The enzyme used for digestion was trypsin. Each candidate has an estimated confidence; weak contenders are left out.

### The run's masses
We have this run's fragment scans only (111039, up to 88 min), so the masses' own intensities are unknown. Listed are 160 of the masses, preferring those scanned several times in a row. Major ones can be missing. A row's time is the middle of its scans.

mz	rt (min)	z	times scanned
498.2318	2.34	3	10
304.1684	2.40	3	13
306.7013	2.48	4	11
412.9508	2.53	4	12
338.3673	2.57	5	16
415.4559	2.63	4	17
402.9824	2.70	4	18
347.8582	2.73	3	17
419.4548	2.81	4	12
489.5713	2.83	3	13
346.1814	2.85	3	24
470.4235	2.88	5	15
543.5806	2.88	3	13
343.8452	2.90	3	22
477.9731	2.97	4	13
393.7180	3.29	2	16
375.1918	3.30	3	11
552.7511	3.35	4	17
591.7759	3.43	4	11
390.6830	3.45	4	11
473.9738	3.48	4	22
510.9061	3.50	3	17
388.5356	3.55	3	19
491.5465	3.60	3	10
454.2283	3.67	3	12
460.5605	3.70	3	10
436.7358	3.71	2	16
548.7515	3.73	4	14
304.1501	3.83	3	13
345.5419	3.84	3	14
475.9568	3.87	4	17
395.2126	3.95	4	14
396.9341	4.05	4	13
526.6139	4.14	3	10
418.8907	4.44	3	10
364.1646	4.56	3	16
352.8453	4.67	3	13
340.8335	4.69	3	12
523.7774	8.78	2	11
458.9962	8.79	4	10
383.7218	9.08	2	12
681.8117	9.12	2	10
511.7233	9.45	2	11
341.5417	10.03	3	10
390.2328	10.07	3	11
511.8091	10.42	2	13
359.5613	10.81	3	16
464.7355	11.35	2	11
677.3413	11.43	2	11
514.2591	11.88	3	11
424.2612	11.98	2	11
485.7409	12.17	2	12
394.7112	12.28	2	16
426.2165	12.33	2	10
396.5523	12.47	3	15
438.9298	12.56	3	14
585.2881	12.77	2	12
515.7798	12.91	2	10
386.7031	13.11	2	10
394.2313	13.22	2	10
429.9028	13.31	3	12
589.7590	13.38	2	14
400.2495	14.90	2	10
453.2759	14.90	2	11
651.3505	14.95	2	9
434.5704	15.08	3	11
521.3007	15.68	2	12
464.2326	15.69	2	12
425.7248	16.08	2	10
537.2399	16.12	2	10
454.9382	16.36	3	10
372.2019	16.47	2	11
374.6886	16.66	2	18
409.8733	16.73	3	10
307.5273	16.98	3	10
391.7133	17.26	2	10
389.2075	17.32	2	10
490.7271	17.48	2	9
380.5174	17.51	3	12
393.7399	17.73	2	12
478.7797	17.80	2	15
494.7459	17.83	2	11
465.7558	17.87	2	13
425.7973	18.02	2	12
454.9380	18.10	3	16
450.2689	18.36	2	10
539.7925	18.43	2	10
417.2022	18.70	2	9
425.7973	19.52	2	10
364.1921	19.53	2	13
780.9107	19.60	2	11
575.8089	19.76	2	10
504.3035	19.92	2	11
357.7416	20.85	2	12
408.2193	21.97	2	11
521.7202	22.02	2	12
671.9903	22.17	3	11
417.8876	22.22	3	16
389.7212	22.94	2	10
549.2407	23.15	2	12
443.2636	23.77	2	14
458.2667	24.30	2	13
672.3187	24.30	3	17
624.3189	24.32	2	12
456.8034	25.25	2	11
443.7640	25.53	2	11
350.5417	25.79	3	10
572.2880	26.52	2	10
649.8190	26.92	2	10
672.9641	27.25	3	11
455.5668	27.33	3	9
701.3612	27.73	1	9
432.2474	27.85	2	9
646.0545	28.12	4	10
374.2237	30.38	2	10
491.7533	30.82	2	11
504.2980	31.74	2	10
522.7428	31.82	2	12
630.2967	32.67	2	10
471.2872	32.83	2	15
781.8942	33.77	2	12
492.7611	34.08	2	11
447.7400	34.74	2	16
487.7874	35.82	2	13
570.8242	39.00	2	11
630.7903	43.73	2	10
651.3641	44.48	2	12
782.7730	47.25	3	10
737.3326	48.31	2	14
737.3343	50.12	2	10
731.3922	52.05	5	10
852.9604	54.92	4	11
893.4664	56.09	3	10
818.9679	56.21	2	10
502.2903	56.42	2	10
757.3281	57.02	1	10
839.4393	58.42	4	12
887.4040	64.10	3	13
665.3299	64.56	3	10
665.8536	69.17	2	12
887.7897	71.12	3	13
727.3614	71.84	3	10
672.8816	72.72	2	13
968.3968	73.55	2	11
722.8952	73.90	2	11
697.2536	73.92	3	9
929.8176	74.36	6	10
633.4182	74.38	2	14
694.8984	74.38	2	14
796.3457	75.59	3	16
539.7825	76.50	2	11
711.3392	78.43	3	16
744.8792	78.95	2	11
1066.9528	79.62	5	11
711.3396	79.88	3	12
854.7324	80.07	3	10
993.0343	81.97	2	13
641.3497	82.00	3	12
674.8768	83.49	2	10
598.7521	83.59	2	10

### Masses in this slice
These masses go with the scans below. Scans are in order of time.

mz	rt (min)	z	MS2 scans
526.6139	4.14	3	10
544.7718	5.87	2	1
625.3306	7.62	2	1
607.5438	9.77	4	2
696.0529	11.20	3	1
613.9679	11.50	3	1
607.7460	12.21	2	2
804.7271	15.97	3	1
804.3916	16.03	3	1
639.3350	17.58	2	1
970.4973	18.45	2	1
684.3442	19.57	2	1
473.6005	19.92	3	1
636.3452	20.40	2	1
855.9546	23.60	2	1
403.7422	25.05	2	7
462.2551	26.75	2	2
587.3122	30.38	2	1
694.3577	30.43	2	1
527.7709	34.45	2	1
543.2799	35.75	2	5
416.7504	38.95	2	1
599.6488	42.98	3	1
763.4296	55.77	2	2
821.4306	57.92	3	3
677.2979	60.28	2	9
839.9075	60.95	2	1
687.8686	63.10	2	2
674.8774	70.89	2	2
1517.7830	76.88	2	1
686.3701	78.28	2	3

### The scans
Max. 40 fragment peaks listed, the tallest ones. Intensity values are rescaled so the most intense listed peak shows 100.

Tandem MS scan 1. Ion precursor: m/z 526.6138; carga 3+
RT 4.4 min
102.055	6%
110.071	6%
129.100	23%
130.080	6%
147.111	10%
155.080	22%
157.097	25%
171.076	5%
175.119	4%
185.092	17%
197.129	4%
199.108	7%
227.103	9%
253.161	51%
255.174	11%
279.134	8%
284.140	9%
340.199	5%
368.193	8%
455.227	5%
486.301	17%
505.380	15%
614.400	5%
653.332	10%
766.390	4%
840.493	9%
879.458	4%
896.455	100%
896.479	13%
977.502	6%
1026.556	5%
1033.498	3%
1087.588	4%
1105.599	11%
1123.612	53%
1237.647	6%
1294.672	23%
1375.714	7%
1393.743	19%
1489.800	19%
Assignments: immonium E (102.055), y1 (147.111), a2 (157.097), b2 (185.092), int. KPN (340.199), int. PVGN (368.193), b5 (455.227), y4 (486.301), y5 (614.400), y7 (840.493), y9 (1026.556), y10-H2O (1105.599), y10 (1123.612), y11 (1237.647), y12 (1294.672), y13-H2O (1375.714), y13 (1393.743)
Suggested sequence: SPVGNPEGPEKPNKK (prob. 0.99)

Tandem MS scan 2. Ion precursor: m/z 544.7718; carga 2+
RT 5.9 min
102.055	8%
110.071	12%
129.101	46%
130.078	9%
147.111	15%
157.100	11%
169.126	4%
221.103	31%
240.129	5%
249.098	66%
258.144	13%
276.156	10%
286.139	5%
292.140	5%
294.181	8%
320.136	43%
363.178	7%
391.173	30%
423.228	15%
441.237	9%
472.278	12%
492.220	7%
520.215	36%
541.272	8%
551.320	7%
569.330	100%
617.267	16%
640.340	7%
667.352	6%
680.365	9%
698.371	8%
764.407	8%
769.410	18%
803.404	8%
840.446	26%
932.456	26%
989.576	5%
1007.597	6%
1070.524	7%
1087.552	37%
Assignments: immonium E (102.055), immonium H (110.071), a2 (129.101), y1 (147.111), b2 (157.100), a3 (258.144), b3 (286.139), y5 (541.272), y6 (640.340), y7 (803.404), y8 (932.456)
Suggested sequence: GVEYVADAHK (prob. 0.99)

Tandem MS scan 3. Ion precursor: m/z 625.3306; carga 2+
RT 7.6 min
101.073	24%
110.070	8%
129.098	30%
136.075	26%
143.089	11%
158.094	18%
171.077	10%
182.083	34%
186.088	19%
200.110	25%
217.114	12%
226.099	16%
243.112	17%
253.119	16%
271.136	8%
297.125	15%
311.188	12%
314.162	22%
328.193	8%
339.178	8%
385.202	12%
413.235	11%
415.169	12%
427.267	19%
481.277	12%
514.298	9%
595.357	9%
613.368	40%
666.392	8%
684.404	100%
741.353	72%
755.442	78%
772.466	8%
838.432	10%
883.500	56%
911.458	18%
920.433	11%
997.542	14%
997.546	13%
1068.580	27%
Assignments: immonium Y (136.075), int. NA-CO (158.094), y1 (182.083), int. NA (186.088), y2 (253.119), b4 (427.267), b5 (514.298), b6-H2O (595.357), b6 (613.368), b7-H2O (666.392), b7 (684.404), b8 (755.442), b9 (883.500), b10 (997.542), b11 (1068.580)
Suggested sequence: KAQVSVAAQNAY (prob. 0.99)

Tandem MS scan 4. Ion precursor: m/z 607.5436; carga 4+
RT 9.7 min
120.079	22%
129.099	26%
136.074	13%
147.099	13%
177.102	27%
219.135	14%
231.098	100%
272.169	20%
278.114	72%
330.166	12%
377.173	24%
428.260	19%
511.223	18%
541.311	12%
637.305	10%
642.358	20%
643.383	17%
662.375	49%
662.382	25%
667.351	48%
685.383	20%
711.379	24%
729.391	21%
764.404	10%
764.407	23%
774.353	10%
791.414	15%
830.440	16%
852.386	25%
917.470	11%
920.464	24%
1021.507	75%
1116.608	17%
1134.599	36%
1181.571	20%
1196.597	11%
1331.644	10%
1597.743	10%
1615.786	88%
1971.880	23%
Assignments: y2 (272.169), y4 (428.260), b5 (541.311), b6 (642.358), y6 (662.375), b7-H2O (711.379), b7 (729.391), y7 (791.414), b8 (830.440), b9 (917.470), y8 (920.464), y9 (1021.507), y10 (1134.599), y14 (1597.743)
Suggested sequence: RPSLSTSTSNDM(+15.99)ITEEPHGVPR (prob. 0.99)

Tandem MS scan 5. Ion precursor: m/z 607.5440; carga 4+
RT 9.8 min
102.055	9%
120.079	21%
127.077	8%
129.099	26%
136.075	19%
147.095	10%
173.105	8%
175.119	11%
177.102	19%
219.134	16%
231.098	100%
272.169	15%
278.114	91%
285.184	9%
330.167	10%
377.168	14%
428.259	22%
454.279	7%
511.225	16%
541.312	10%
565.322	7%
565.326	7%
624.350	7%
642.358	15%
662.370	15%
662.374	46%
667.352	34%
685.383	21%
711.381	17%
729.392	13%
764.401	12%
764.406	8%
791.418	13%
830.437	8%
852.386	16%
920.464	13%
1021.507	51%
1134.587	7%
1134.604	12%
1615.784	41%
The same precursor as scan 4 and at about the same time. Shared peaks include that scan's b8, y2, y4, y6, y7, y8, y9 and y10.
Assignments: immonium E (102.055), y1 (175.119), y2 (272.169), int. STST (377.168), y4 (428.259), b4 (454.279), b5 (541.312), y5 (565.322), b6-H2O (624.350), b6 (642.358), y6 (662.374), b7-H2O (711.381), b7 (729.392), y7 (791.418), b8 (830.437), y8 (920.464), y9 (1021.507), y10 (1134.587)
Suggested sequence: RPSLSTSTSNDM(+15.99)ITEEPHGVPR (prob. 0.99)

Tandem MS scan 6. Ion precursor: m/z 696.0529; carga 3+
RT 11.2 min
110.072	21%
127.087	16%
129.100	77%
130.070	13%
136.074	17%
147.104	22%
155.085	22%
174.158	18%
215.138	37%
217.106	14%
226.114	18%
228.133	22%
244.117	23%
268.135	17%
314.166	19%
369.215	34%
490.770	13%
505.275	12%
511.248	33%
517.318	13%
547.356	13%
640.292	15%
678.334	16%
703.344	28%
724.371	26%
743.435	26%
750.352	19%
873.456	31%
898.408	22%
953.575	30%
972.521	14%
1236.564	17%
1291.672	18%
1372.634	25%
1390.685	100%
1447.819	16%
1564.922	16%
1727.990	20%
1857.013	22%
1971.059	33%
Assignments: immonium Y (136.074), b2 (228.133), y6 (743.435), y8 (953.575), y12-H2O (1447.819), y13 (1564.922), y14 (1727.990), y15 (1857.013), y16 (1971.059)
Suggested sequence: INEYVQQQKPIPEELKK selected as M+2 (prob. 0.75)

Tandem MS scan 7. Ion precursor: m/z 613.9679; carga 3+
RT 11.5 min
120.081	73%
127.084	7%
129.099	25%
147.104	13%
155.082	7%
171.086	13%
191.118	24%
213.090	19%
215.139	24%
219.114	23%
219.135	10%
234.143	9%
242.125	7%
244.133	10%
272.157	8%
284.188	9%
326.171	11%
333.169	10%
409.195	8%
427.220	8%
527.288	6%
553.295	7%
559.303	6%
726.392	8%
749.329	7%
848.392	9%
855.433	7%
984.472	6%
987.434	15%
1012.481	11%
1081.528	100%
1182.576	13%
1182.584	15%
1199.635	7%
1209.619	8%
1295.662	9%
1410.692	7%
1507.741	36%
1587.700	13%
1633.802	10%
Assignments: immonium F (120.081), a2 (191.118), int. LT (215.139), b2 (219.114), y2 (234.143), int. PDL (326.171), int. PDLT (427.220), y6 (726.392), y7 (855.433), y8 (984.472), y9 (1081.528), y10 (1182.576), y11 (1295.662), y12 (1410.692), y13 (1507.741)
Suggested sequence: FANPDLTPEEHQQVSK (prob. 0.99)

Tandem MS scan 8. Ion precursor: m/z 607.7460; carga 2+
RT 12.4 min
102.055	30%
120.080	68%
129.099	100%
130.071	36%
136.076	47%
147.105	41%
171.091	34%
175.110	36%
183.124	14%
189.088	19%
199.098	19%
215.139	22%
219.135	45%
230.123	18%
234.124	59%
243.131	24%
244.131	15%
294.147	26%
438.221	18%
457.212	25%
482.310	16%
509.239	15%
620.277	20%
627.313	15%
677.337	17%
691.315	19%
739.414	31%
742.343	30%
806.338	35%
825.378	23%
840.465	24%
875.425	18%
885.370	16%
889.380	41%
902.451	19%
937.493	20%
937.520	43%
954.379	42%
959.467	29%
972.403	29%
Assignments: immonium F (120.080), immonium Y (136.076), a2 (234.124), y2 (294.147), y3 (457.212), y4 (620.277), y5-CH4SO (627.313), y5 (691.315), y6-CH4SO (742.343), y6 (806.338), y7-CH4SO (889.380)
Suggested sequence: NFM(+15.99)DAYYM(+15.99)K (prob. 0.99)

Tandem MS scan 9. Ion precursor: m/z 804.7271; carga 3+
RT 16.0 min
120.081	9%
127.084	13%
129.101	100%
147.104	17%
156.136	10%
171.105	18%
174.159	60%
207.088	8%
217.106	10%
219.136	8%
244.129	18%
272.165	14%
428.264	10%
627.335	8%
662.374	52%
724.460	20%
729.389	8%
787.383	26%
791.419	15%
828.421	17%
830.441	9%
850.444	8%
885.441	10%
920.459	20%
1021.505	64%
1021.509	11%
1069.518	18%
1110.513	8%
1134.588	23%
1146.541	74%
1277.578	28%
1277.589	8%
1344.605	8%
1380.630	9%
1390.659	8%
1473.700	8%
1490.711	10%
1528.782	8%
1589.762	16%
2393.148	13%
Assignments: y4 (428.264), y6 (662.374), b7 (729.389), y7 (791.419), b8 (830.441), y8 (920.459), y9 (1021.505), b21-NH3²⁺ (1110.513), y10 (1134.588), b11 (1146.541), b12 (1277.578), b13 (1390.659), b14-H2O (1473.700)
Suggested sequence: RPSLSTSTSNDMITEEPHGVPR selected as M+1 (prob. 0.90)

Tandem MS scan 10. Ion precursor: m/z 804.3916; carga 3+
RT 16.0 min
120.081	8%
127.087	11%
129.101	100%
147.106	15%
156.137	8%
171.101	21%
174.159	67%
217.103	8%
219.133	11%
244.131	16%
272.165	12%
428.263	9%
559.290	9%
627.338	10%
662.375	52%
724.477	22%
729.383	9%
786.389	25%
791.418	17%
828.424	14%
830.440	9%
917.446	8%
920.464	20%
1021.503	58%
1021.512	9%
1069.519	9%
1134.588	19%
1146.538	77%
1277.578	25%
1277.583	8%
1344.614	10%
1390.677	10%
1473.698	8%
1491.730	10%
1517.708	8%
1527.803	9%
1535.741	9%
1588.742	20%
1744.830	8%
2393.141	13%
Relative to scan 4, this peptide measures about 15.99 Da lighter. Shared peaks include scan 4's b7, b8, y4, y6, y7, y8, y9 and y10.
Assignments: b3²⁺ (171.101), b4-NH3²⁺ (219.133), y4 (428.263), y10-NH3²⁺ (559.290), y6 (662.375), b7 (729.383), y7 (791.418), b8 (830.440), y8 (920.464), y9 (1021.503), y10 (1134.588), b11 (1146.538), b12 (1277.578), b13 (1390.677), b14-H2O (1473.698), b14 (1491.730)
Suggested sequence: RPSLSTSTSNDMITEEPHGVPR (prob. 0.90)

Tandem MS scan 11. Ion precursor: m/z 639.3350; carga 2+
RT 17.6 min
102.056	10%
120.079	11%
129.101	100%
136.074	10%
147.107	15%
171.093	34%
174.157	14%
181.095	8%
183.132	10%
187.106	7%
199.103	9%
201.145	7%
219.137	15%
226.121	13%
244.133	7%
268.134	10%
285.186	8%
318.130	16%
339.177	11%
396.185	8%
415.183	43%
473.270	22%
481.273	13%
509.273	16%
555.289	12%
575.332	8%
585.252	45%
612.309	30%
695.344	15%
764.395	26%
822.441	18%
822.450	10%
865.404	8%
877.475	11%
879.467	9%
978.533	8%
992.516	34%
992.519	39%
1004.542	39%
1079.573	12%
Assignments: immonium F (120.079), y1-H2O (129.101), b2-H2O (181.095), y4 (473.270), y7 (764.395), y8 (877.475), y9 (978.533), y10 (1079.573)
Suggested sequence: PTTTIGSFPQTK (prob. 0.85)

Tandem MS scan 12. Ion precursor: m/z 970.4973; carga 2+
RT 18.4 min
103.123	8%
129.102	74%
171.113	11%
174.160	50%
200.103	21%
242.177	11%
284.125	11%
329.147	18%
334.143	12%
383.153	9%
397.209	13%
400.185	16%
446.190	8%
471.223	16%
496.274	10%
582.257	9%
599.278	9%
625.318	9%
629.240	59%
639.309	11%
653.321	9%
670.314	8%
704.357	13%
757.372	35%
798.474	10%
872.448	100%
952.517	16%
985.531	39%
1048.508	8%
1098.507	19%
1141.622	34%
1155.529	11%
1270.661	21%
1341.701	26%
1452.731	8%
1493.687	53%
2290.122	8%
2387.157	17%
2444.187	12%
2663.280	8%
Assignments: y1-H2O (129.102), int. AV (171.113), b2 (200.103), b3 (329.147), b4-NH3 (383.153), b4 (400.185), b5 (471.223), b6-NH3 (582.257), b6 (599.278), b7 (670.314), y7 (704.357), y9 (872.448), y10 (985.531), y12 (1141.622), y13 (1270.661), y14 (1341.701), y15-NH3 (1452.731)
Suggested sequence: AQEAAQAEGVLPAGQDAVSK (prob. 0.90)

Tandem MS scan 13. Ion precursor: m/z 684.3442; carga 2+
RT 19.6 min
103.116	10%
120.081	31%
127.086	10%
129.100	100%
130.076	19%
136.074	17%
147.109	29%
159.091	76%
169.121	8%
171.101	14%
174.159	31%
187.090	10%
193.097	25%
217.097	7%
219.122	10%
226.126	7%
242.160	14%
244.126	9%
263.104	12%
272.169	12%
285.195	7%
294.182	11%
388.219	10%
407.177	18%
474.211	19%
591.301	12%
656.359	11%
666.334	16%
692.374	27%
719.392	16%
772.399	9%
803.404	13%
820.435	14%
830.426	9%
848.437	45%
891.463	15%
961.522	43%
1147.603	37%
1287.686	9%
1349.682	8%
Assignments: immonium Y (136.074), immonium W (159.091), a2 (193.097), b3 (407.177), y5 (591.301), y6 (719.392), y7-H2O (830.426), y7 (848.437), y8 (961.522), y9 (1147.603)
Suggested sequence: GYWIEKDESLK (prob. 0.99)

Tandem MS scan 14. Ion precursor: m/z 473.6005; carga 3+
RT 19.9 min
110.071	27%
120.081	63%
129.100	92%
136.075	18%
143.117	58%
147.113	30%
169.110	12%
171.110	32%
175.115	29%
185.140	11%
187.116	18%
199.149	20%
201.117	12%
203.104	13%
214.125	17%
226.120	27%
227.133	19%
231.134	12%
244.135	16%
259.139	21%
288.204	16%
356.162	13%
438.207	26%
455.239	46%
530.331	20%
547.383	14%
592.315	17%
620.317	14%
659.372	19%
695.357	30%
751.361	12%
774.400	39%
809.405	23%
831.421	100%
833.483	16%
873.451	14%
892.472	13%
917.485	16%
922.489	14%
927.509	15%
Assignments: immonium H (110.071), a2 (143.117), b2 (171.110), y6 (695.357), y7 (809.405), y8 (922.489)
Suggested sequence: GLGGVLINPHTGQR (prob. 0.75)

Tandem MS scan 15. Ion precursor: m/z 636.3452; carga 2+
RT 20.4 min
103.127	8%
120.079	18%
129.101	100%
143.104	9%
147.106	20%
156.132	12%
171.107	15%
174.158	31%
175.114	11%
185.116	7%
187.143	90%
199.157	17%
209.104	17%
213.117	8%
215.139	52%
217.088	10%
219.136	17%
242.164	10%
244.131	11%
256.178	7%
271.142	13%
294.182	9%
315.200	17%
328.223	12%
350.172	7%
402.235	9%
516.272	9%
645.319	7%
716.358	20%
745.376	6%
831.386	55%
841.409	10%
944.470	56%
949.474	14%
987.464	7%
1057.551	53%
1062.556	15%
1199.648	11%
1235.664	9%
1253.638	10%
Assignments: y1-H2O (129.101), a2 (187.143), b2 (215.139), y3 (315.200), b3 (328.223), y7-NH3²⁺ (350.172), y4 (402.235), y5 (516.272), y6 (645.319), y7 (716.358), y8 (831.386), y9 (944.470), y10 (1057.551)
Suggested sequence: TIILDAENSPAK (prob. 0.99)

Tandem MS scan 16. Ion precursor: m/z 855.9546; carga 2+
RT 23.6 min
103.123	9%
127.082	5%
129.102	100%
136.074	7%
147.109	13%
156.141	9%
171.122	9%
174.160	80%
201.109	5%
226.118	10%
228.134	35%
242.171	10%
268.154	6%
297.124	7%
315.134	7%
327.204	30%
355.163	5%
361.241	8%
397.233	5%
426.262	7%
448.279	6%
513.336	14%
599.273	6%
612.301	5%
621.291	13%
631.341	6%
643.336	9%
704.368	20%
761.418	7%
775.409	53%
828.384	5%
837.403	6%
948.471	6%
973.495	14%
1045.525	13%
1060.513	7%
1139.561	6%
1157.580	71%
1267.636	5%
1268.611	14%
Assignments: y1-H2O (129.102), b2 (228.134), b3 (327.204), y9 (761.418), y11 (973.495), y13-H2O (1139.561), y13 (1157.580), y14-H2O (1267.636), y14-NH3 (1268.611)
Suggested sequence: INVVQPSPDGSLAASAGK (prob. 0.90)

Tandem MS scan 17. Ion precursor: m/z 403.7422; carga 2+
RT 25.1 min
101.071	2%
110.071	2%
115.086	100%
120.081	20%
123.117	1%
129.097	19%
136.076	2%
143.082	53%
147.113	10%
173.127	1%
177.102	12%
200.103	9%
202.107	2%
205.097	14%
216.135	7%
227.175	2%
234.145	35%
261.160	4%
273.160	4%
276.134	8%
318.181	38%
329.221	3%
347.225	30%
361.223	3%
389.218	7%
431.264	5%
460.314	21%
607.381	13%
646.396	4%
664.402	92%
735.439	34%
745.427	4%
Assignments: a2 (115.086), immonium F (120.081), b2 (143.082), y1 (147.113), int. GF-CO (177.102), b3 (200.103), int. GF (205.097), y2-H2O (216.135), int. LL (227.175), y2 (234.145), int. FL (261.160), int. AGF (276.134), int. GFL (318.181), y3-H2O (329.221), y3 (347.225), int. AGFL (389.218), int. GFLL (431.264), y4 (460.314), y5 (607.381), y6-H2O (646.396), y6 (664.402), y7 (735.439)
Suggested sequence: AAGFLLSK (prob. 0.99)

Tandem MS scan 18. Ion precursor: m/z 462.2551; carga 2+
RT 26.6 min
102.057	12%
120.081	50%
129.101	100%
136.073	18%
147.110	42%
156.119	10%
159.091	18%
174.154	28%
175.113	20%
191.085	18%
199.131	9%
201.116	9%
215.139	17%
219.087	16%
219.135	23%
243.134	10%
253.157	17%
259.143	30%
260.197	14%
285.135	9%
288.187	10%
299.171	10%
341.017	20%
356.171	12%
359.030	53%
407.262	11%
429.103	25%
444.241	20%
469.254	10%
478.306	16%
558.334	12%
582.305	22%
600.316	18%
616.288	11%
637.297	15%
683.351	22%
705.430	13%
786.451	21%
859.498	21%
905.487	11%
Assignments: immonium F (120.081), y1-H2O (129.101), y1 (147.110), a2 (191.085), y2 (260.197), y3 (407.262), y4 (478.306), b6-CH4SO (600.316), y6 (705.430)
Suggested sequence: M(+15.99)ANIAFIK (prob. 0.99)

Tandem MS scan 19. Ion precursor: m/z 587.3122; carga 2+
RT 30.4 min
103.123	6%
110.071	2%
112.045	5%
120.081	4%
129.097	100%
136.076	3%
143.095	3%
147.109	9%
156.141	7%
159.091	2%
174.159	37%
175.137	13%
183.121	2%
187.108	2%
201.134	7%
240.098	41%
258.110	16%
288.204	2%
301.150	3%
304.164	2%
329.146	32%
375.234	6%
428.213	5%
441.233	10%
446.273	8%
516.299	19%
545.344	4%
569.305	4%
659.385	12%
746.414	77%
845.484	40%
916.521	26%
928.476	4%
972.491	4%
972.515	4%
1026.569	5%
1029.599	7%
Assignments: int. VS (187.108), b2-H2O (240.098), b2 (258.110), y2 (288.204), a3 (301.150), b3 (329.146), y3 (375.234), b4 (428.213), y4 (446.273), y5 (545.344), y6 (659.385), y7 (746.414), y8 (845.484), y9 (916.521), y10-H2O (1026.569)
Suggested sequence: (+42.01)-SQAVSNVASIR (prob. 0.99)

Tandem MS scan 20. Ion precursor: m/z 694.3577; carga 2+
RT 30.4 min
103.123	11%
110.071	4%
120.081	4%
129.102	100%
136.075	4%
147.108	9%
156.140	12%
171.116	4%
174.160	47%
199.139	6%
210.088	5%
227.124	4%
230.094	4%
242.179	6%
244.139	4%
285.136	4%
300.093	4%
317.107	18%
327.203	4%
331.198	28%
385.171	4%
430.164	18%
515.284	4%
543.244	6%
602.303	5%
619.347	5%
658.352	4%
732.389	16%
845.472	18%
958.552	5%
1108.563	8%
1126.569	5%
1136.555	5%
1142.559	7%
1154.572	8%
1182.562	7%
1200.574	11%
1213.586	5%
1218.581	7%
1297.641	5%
Assignments: y1-H2O (129.102), int. SND (317.107), y3 (331.198), b4 (430.164), b5 (543.244), y7 (732.389), y8 (845.472), y9 (958.552), a11 (1126.569), b11-H2O (1136.555), b11 (1154.572)
Suggested sequence: (+42.01)-ASNDIISTNVPSK (prob. 0.90)

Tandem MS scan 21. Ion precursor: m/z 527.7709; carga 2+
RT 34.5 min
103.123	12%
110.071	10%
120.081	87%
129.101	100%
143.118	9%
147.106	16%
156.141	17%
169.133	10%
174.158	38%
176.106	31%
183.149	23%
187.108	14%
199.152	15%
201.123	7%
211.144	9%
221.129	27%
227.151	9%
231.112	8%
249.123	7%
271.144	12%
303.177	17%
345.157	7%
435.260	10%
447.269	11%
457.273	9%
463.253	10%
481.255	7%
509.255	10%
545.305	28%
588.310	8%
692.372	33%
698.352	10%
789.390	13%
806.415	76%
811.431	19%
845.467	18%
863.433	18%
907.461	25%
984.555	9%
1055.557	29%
Assignments: immonium F (120.081), a2 (221.129), b2-H2O (231.112), b2 (249.123), y2 (303.177), b3-H2O (345.157), y4 (545.305), y5 (692.372), y6-NH3 (789.390), y6 (806.415), y7 (907.461)
Suggested sequence: FTNFLEQR (prob. 0.99)

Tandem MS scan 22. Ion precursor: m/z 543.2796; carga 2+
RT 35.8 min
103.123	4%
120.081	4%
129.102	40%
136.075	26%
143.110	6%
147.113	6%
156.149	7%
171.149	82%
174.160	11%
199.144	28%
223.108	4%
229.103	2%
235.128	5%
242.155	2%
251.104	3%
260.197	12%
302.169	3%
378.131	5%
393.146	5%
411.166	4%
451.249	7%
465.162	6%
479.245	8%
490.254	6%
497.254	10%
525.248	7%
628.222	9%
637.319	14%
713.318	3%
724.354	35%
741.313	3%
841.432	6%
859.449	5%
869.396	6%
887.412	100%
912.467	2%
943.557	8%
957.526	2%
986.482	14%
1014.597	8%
Assignments: immonium F (120.081), y1-H2O (129.102), immonium Y (136.075), y1 (147.113), a2 (171.149), b2 (199.144), int. YS-CO (223.108), int. YS (251.104), y2 (260.197), int. FDD (378.131), int. SFDD (465.162), y4 (490.254), y5 (637.319), y6 (724.354), y7-H2O (869.396), y7 (887.412), y8 (986.482)
Suggested sequence: VVYSFDDLK (prob. 0.99)

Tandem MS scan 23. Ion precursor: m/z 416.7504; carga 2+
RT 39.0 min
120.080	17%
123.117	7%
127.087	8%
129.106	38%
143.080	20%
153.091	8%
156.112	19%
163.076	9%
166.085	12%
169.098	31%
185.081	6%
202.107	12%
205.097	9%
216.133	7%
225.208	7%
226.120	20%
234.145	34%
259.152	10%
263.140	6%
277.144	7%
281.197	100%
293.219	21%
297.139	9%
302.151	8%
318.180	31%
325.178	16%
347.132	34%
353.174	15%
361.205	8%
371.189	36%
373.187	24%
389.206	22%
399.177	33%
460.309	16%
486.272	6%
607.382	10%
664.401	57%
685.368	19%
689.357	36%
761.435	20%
Compared with scan 17, the neutral mass is about 26.02 Da heavier. Recurring here: scan 17's y2, y4, y5 and y6. Moved by the same mass: scan 17's b2 to 169.098, b3 to 226.120.
Assignments: immonium F (120.080), b2 (169.098), y2-H2O (216.133), b3 (226.120), y2 (234.145), int. GFL (318.180), b4 (373.187), y4 (460.309), b5 (486.272), y5 (607.382), y6 (664.401)
Suggested sequence: (+26.02)-AAGFLLSK (prob. 0.85)

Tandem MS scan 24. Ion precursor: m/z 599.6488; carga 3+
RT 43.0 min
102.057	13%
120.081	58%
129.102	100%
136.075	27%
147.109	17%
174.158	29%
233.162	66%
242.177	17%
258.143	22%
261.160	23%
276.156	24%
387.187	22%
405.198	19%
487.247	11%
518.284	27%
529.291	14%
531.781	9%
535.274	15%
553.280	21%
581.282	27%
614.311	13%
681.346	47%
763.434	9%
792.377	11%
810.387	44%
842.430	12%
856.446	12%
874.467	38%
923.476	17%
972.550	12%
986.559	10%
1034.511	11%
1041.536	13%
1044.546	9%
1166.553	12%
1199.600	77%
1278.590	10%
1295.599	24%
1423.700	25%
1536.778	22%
Assignments: immonium F (120.081), y1-H2O (129.102), immonium Y (136.075), a2 (233.162), y2-H2O (258.143), b2 (261.160), y2 (276.156), y3-H2O (387.187), y3 (405.198), y4 (518.284), y5 (681.346), y6-H2O (792.377), y6 (810.387), y13²⁺ (842.430), b7 (874.467), y7 (923.476), y8-NH3 (1034.511), y9 (1166.553), y10 (1295.599), y11 (1423.700), y12 (1536.778)
Suggested sequence: LFLKEDQLEYLEEK (prob. 0.99)

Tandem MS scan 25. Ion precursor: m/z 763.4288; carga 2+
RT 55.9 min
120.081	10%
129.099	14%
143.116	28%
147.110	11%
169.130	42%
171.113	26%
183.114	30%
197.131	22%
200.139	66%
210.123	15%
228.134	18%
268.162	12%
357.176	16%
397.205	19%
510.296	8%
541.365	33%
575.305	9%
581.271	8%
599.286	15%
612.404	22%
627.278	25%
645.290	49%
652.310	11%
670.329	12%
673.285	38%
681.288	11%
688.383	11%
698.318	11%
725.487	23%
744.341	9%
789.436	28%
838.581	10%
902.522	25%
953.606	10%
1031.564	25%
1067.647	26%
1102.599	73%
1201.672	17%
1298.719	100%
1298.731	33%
Assignments: int. VA (171.113), int. VP (197.131), a2 (200.139), b2-H2O (210.123), b2 (228.134), int. PVAEL (510.296), y5 (575.305), y6 (688.383), y7 (789.436), y8 (902.522), y9 (1031.564), y10 (1102.599), y11 (1201.672), y12 (1298.719)
Suggested sequence: QVPVAELTIEDALK (prob. 0.99)

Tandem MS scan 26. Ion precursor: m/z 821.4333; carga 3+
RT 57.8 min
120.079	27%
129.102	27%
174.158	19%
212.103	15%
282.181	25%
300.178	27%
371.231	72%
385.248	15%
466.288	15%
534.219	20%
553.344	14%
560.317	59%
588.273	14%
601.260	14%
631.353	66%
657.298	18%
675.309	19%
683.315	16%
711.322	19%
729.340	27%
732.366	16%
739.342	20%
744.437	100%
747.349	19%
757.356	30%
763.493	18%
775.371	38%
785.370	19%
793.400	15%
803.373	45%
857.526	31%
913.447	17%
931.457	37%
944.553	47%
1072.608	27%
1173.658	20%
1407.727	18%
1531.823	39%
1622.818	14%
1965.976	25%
Assignments: immonium F (120.079), int. PGG (212.103), int. SIIA (385.248), y5 (560.317), b5-H2O (601.260), y6 (631.353), b6 (732.366), y7 (744.437), y8 (857.526), b8-H2O (913.447), b8 (931.457), y9 (944.553), y10 (1072.608), y11 (1173.658), y15 (1531.823)
Suggested sequence: LQEM(+15.99)TIQAPGGFTQSIIAGTLNR (prob. 0.90)

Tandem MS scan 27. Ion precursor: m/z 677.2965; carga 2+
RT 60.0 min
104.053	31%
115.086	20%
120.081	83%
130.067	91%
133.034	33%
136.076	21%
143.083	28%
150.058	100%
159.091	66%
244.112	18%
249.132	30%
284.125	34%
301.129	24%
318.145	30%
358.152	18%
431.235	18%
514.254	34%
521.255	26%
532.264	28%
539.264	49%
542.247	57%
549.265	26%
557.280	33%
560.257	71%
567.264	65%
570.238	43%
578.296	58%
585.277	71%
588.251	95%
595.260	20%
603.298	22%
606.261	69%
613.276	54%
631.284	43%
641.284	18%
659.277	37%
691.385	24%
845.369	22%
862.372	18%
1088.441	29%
Assignments: immonium M (104.053), a2 (115.086), immonium F (120.081), b2 (143.083), y1 (150.058), immonium W (159.091), int. NWG (358.152), b6-H2O (588.251), b6 (606.261), b7-H2O (659.277), b9 (862.372), b11-NH3 (1088.441)
Suggested sequence: AANDSFAANWGVM (prob. 0.65)

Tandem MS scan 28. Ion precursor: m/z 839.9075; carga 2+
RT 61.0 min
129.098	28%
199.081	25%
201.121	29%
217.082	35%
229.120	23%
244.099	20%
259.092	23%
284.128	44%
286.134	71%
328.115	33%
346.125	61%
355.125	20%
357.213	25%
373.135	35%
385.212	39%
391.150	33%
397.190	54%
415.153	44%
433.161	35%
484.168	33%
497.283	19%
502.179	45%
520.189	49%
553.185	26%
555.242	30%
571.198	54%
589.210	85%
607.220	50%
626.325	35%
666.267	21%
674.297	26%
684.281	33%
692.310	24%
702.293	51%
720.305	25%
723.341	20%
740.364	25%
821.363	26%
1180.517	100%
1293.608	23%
Assignments: a2 (201.121), b2 (229.120), a4 (357.213), b4 (385.212), y9 (1180.517), y10 (1293.608)
Suggested sequence: DLGVIPEEEWDTFK selected as M+1 (prob. 0.75)

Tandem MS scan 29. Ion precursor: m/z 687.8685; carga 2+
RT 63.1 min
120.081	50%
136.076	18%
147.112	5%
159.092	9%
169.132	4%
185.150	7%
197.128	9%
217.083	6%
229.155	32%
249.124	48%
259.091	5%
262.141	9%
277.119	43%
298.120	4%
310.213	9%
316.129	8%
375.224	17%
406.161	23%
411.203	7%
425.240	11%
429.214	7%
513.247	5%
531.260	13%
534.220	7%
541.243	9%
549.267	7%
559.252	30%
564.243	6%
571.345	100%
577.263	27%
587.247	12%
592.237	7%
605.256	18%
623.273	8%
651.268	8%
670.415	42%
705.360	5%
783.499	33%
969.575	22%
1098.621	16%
Assignments: immonium F (120.081), y1 (147.112), immonium W (159.092), int. VP-CO (169.132), int. VP (197.128), a2 (249.124), int. EE (259.091), y2 (262.141), b2 (277.119), int. EW-H2O (298.120), int. IVP (310.213), int. EW (316.129), y3 (375.224), b3 (406.161), int. EWI-H2O (411.203), int. PVLD (425.240), int. EWI (429.214), a4 (564.243), y5 (571.345), b4 (592.237), y6 (670.415), y7 (783.499), y8 (969.575), y9 (1098.621)
Suggested sequence: FEEWIVPVLDK (prob. 0.99)

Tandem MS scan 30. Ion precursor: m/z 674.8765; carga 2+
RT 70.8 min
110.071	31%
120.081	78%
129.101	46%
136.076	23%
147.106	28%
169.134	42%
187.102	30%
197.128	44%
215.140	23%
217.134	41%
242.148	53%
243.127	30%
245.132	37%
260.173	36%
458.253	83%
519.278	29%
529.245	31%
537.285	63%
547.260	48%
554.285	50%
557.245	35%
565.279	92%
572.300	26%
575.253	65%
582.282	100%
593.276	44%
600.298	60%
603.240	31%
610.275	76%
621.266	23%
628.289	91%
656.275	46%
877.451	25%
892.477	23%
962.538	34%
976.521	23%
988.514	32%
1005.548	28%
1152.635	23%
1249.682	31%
Assignments: immonium F (120.081), a2 (169.134), b2 (197.128), y2-H2O (242.148), b5 (572.300), y7 (892.477), b8 (976.521), y8 (1005.548), y9 (1152.635), y10 (1249.682)
Suggested sequence: VPFLDKEFLQL (prob. 0.90)

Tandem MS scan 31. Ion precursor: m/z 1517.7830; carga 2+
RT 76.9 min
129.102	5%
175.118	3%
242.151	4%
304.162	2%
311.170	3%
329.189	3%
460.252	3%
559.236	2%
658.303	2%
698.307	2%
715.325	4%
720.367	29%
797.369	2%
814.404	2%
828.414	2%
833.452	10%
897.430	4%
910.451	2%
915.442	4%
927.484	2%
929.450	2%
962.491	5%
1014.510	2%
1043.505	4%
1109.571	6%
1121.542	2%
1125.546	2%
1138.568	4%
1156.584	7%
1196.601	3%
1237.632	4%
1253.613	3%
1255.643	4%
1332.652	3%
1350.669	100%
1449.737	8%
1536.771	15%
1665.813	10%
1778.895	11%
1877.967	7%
Assignments: y1 (175.118), b2 (242.151), y2 (304.162), b3-H2O (311.170), y4 (460.252), y6 (720.367), y7 (833.452), b9 (929.450), y8 (962.491), b10 (1043.505), y9 (1109.571), b11-H2O (1138.568), b11 (1156.584), y10 (1196.601), b12-H2O (1237.632), y11 (1253.613), b12 (1255.643), y12-H2O (1332.652), y12 (1350.669), y13 (1449.737), y14 (1536.771), y15 (1665.813), y16 (1778.895), y17 (1877.967)
Suggested sequence: LQSLGVTDDNIVLESVPGSFELPYGVER selected as M+1 (prob. 0.99)

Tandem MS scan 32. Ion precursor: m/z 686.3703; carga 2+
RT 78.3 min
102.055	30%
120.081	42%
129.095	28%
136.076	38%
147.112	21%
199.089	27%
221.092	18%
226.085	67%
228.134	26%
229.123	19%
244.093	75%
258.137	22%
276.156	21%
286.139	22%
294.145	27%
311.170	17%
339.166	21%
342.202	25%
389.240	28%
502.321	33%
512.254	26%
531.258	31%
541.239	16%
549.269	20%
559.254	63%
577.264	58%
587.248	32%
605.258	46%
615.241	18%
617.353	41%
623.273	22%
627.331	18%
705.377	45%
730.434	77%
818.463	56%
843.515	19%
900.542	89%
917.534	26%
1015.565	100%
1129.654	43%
Assignments: a1 (102.055), y1 (147.112), b2-H2O (226.085), int. NL (228.134), b2 (244.093), y2 (276.156), int. LDG (286.139), b3-H2O (339.166), int. LLD (342.202), y3 (389.240), y4 (502.321), y5 (617.353), y6 (730.434), y7 (843.515), y8 (900.542), y9 (1015.565)
Suggested sequence: ENLDGLLDLLEK (prob. 0.99)

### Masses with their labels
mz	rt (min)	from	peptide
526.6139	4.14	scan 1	SPVGNPEGPEKPNKK
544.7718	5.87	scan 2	GVEYVADAHK
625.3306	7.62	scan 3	KAQVSVAAQNAY
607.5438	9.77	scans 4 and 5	RPSLSTSTSNDM(+15.99)ITEEPHGVPR
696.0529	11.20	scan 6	INEYVQQQKPIPEELKK selected as M+2 (uncertain)
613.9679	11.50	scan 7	FANPDLTPEEHQQVSK
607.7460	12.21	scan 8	NFM(+15.99)DAYYM(+15.99)K
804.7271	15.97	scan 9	RPSLSTSTSNDMITEEPHGVPR selected as M+1
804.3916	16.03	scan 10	RPSLSTSTSNDMITEEPHGVPR
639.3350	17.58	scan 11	PTTTIGSFPQTK
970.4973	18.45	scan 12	AQEAAQAEGVLPAGQDAVSK
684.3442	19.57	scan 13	GYWIEKDESLK
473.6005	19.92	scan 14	GLGGVLINPHTGQR (uncertain)
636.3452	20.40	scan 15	TIILDAENSPAK
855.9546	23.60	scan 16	INVVQPSPDGSLAASAGK
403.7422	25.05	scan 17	AAGFLLSK
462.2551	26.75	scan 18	M(+15.99)ANIAFIK
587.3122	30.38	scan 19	(+42.01)-SQAVSNVASIR
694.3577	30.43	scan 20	(+42.01)-ASNDIISTNVPSK
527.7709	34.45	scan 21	FTNFLEQR
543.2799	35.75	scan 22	VVYSFDDLK
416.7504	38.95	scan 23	(+26.02)-AAGFLLSK
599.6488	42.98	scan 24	LFLKEDQLEYLEEK
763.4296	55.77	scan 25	QVPVAELTIEDALK
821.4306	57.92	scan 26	LQEM(+15.99)TIQAPGGFTQSIIAGTLNR
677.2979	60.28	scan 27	AANDSFAANWGVM (uncertain)
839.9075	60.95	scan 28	DLGVIPEEEWDTFK selected as M+1 (uncertain)
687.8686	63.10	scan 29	FEEWIVPVLDK
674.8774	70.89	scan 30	VPFLDKEFLQL
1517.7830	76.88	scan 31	LQSLGVTDDNIVLESVPGSFELPYGVER selected as M+1
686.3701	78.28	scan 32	ENLDGLLDLLEK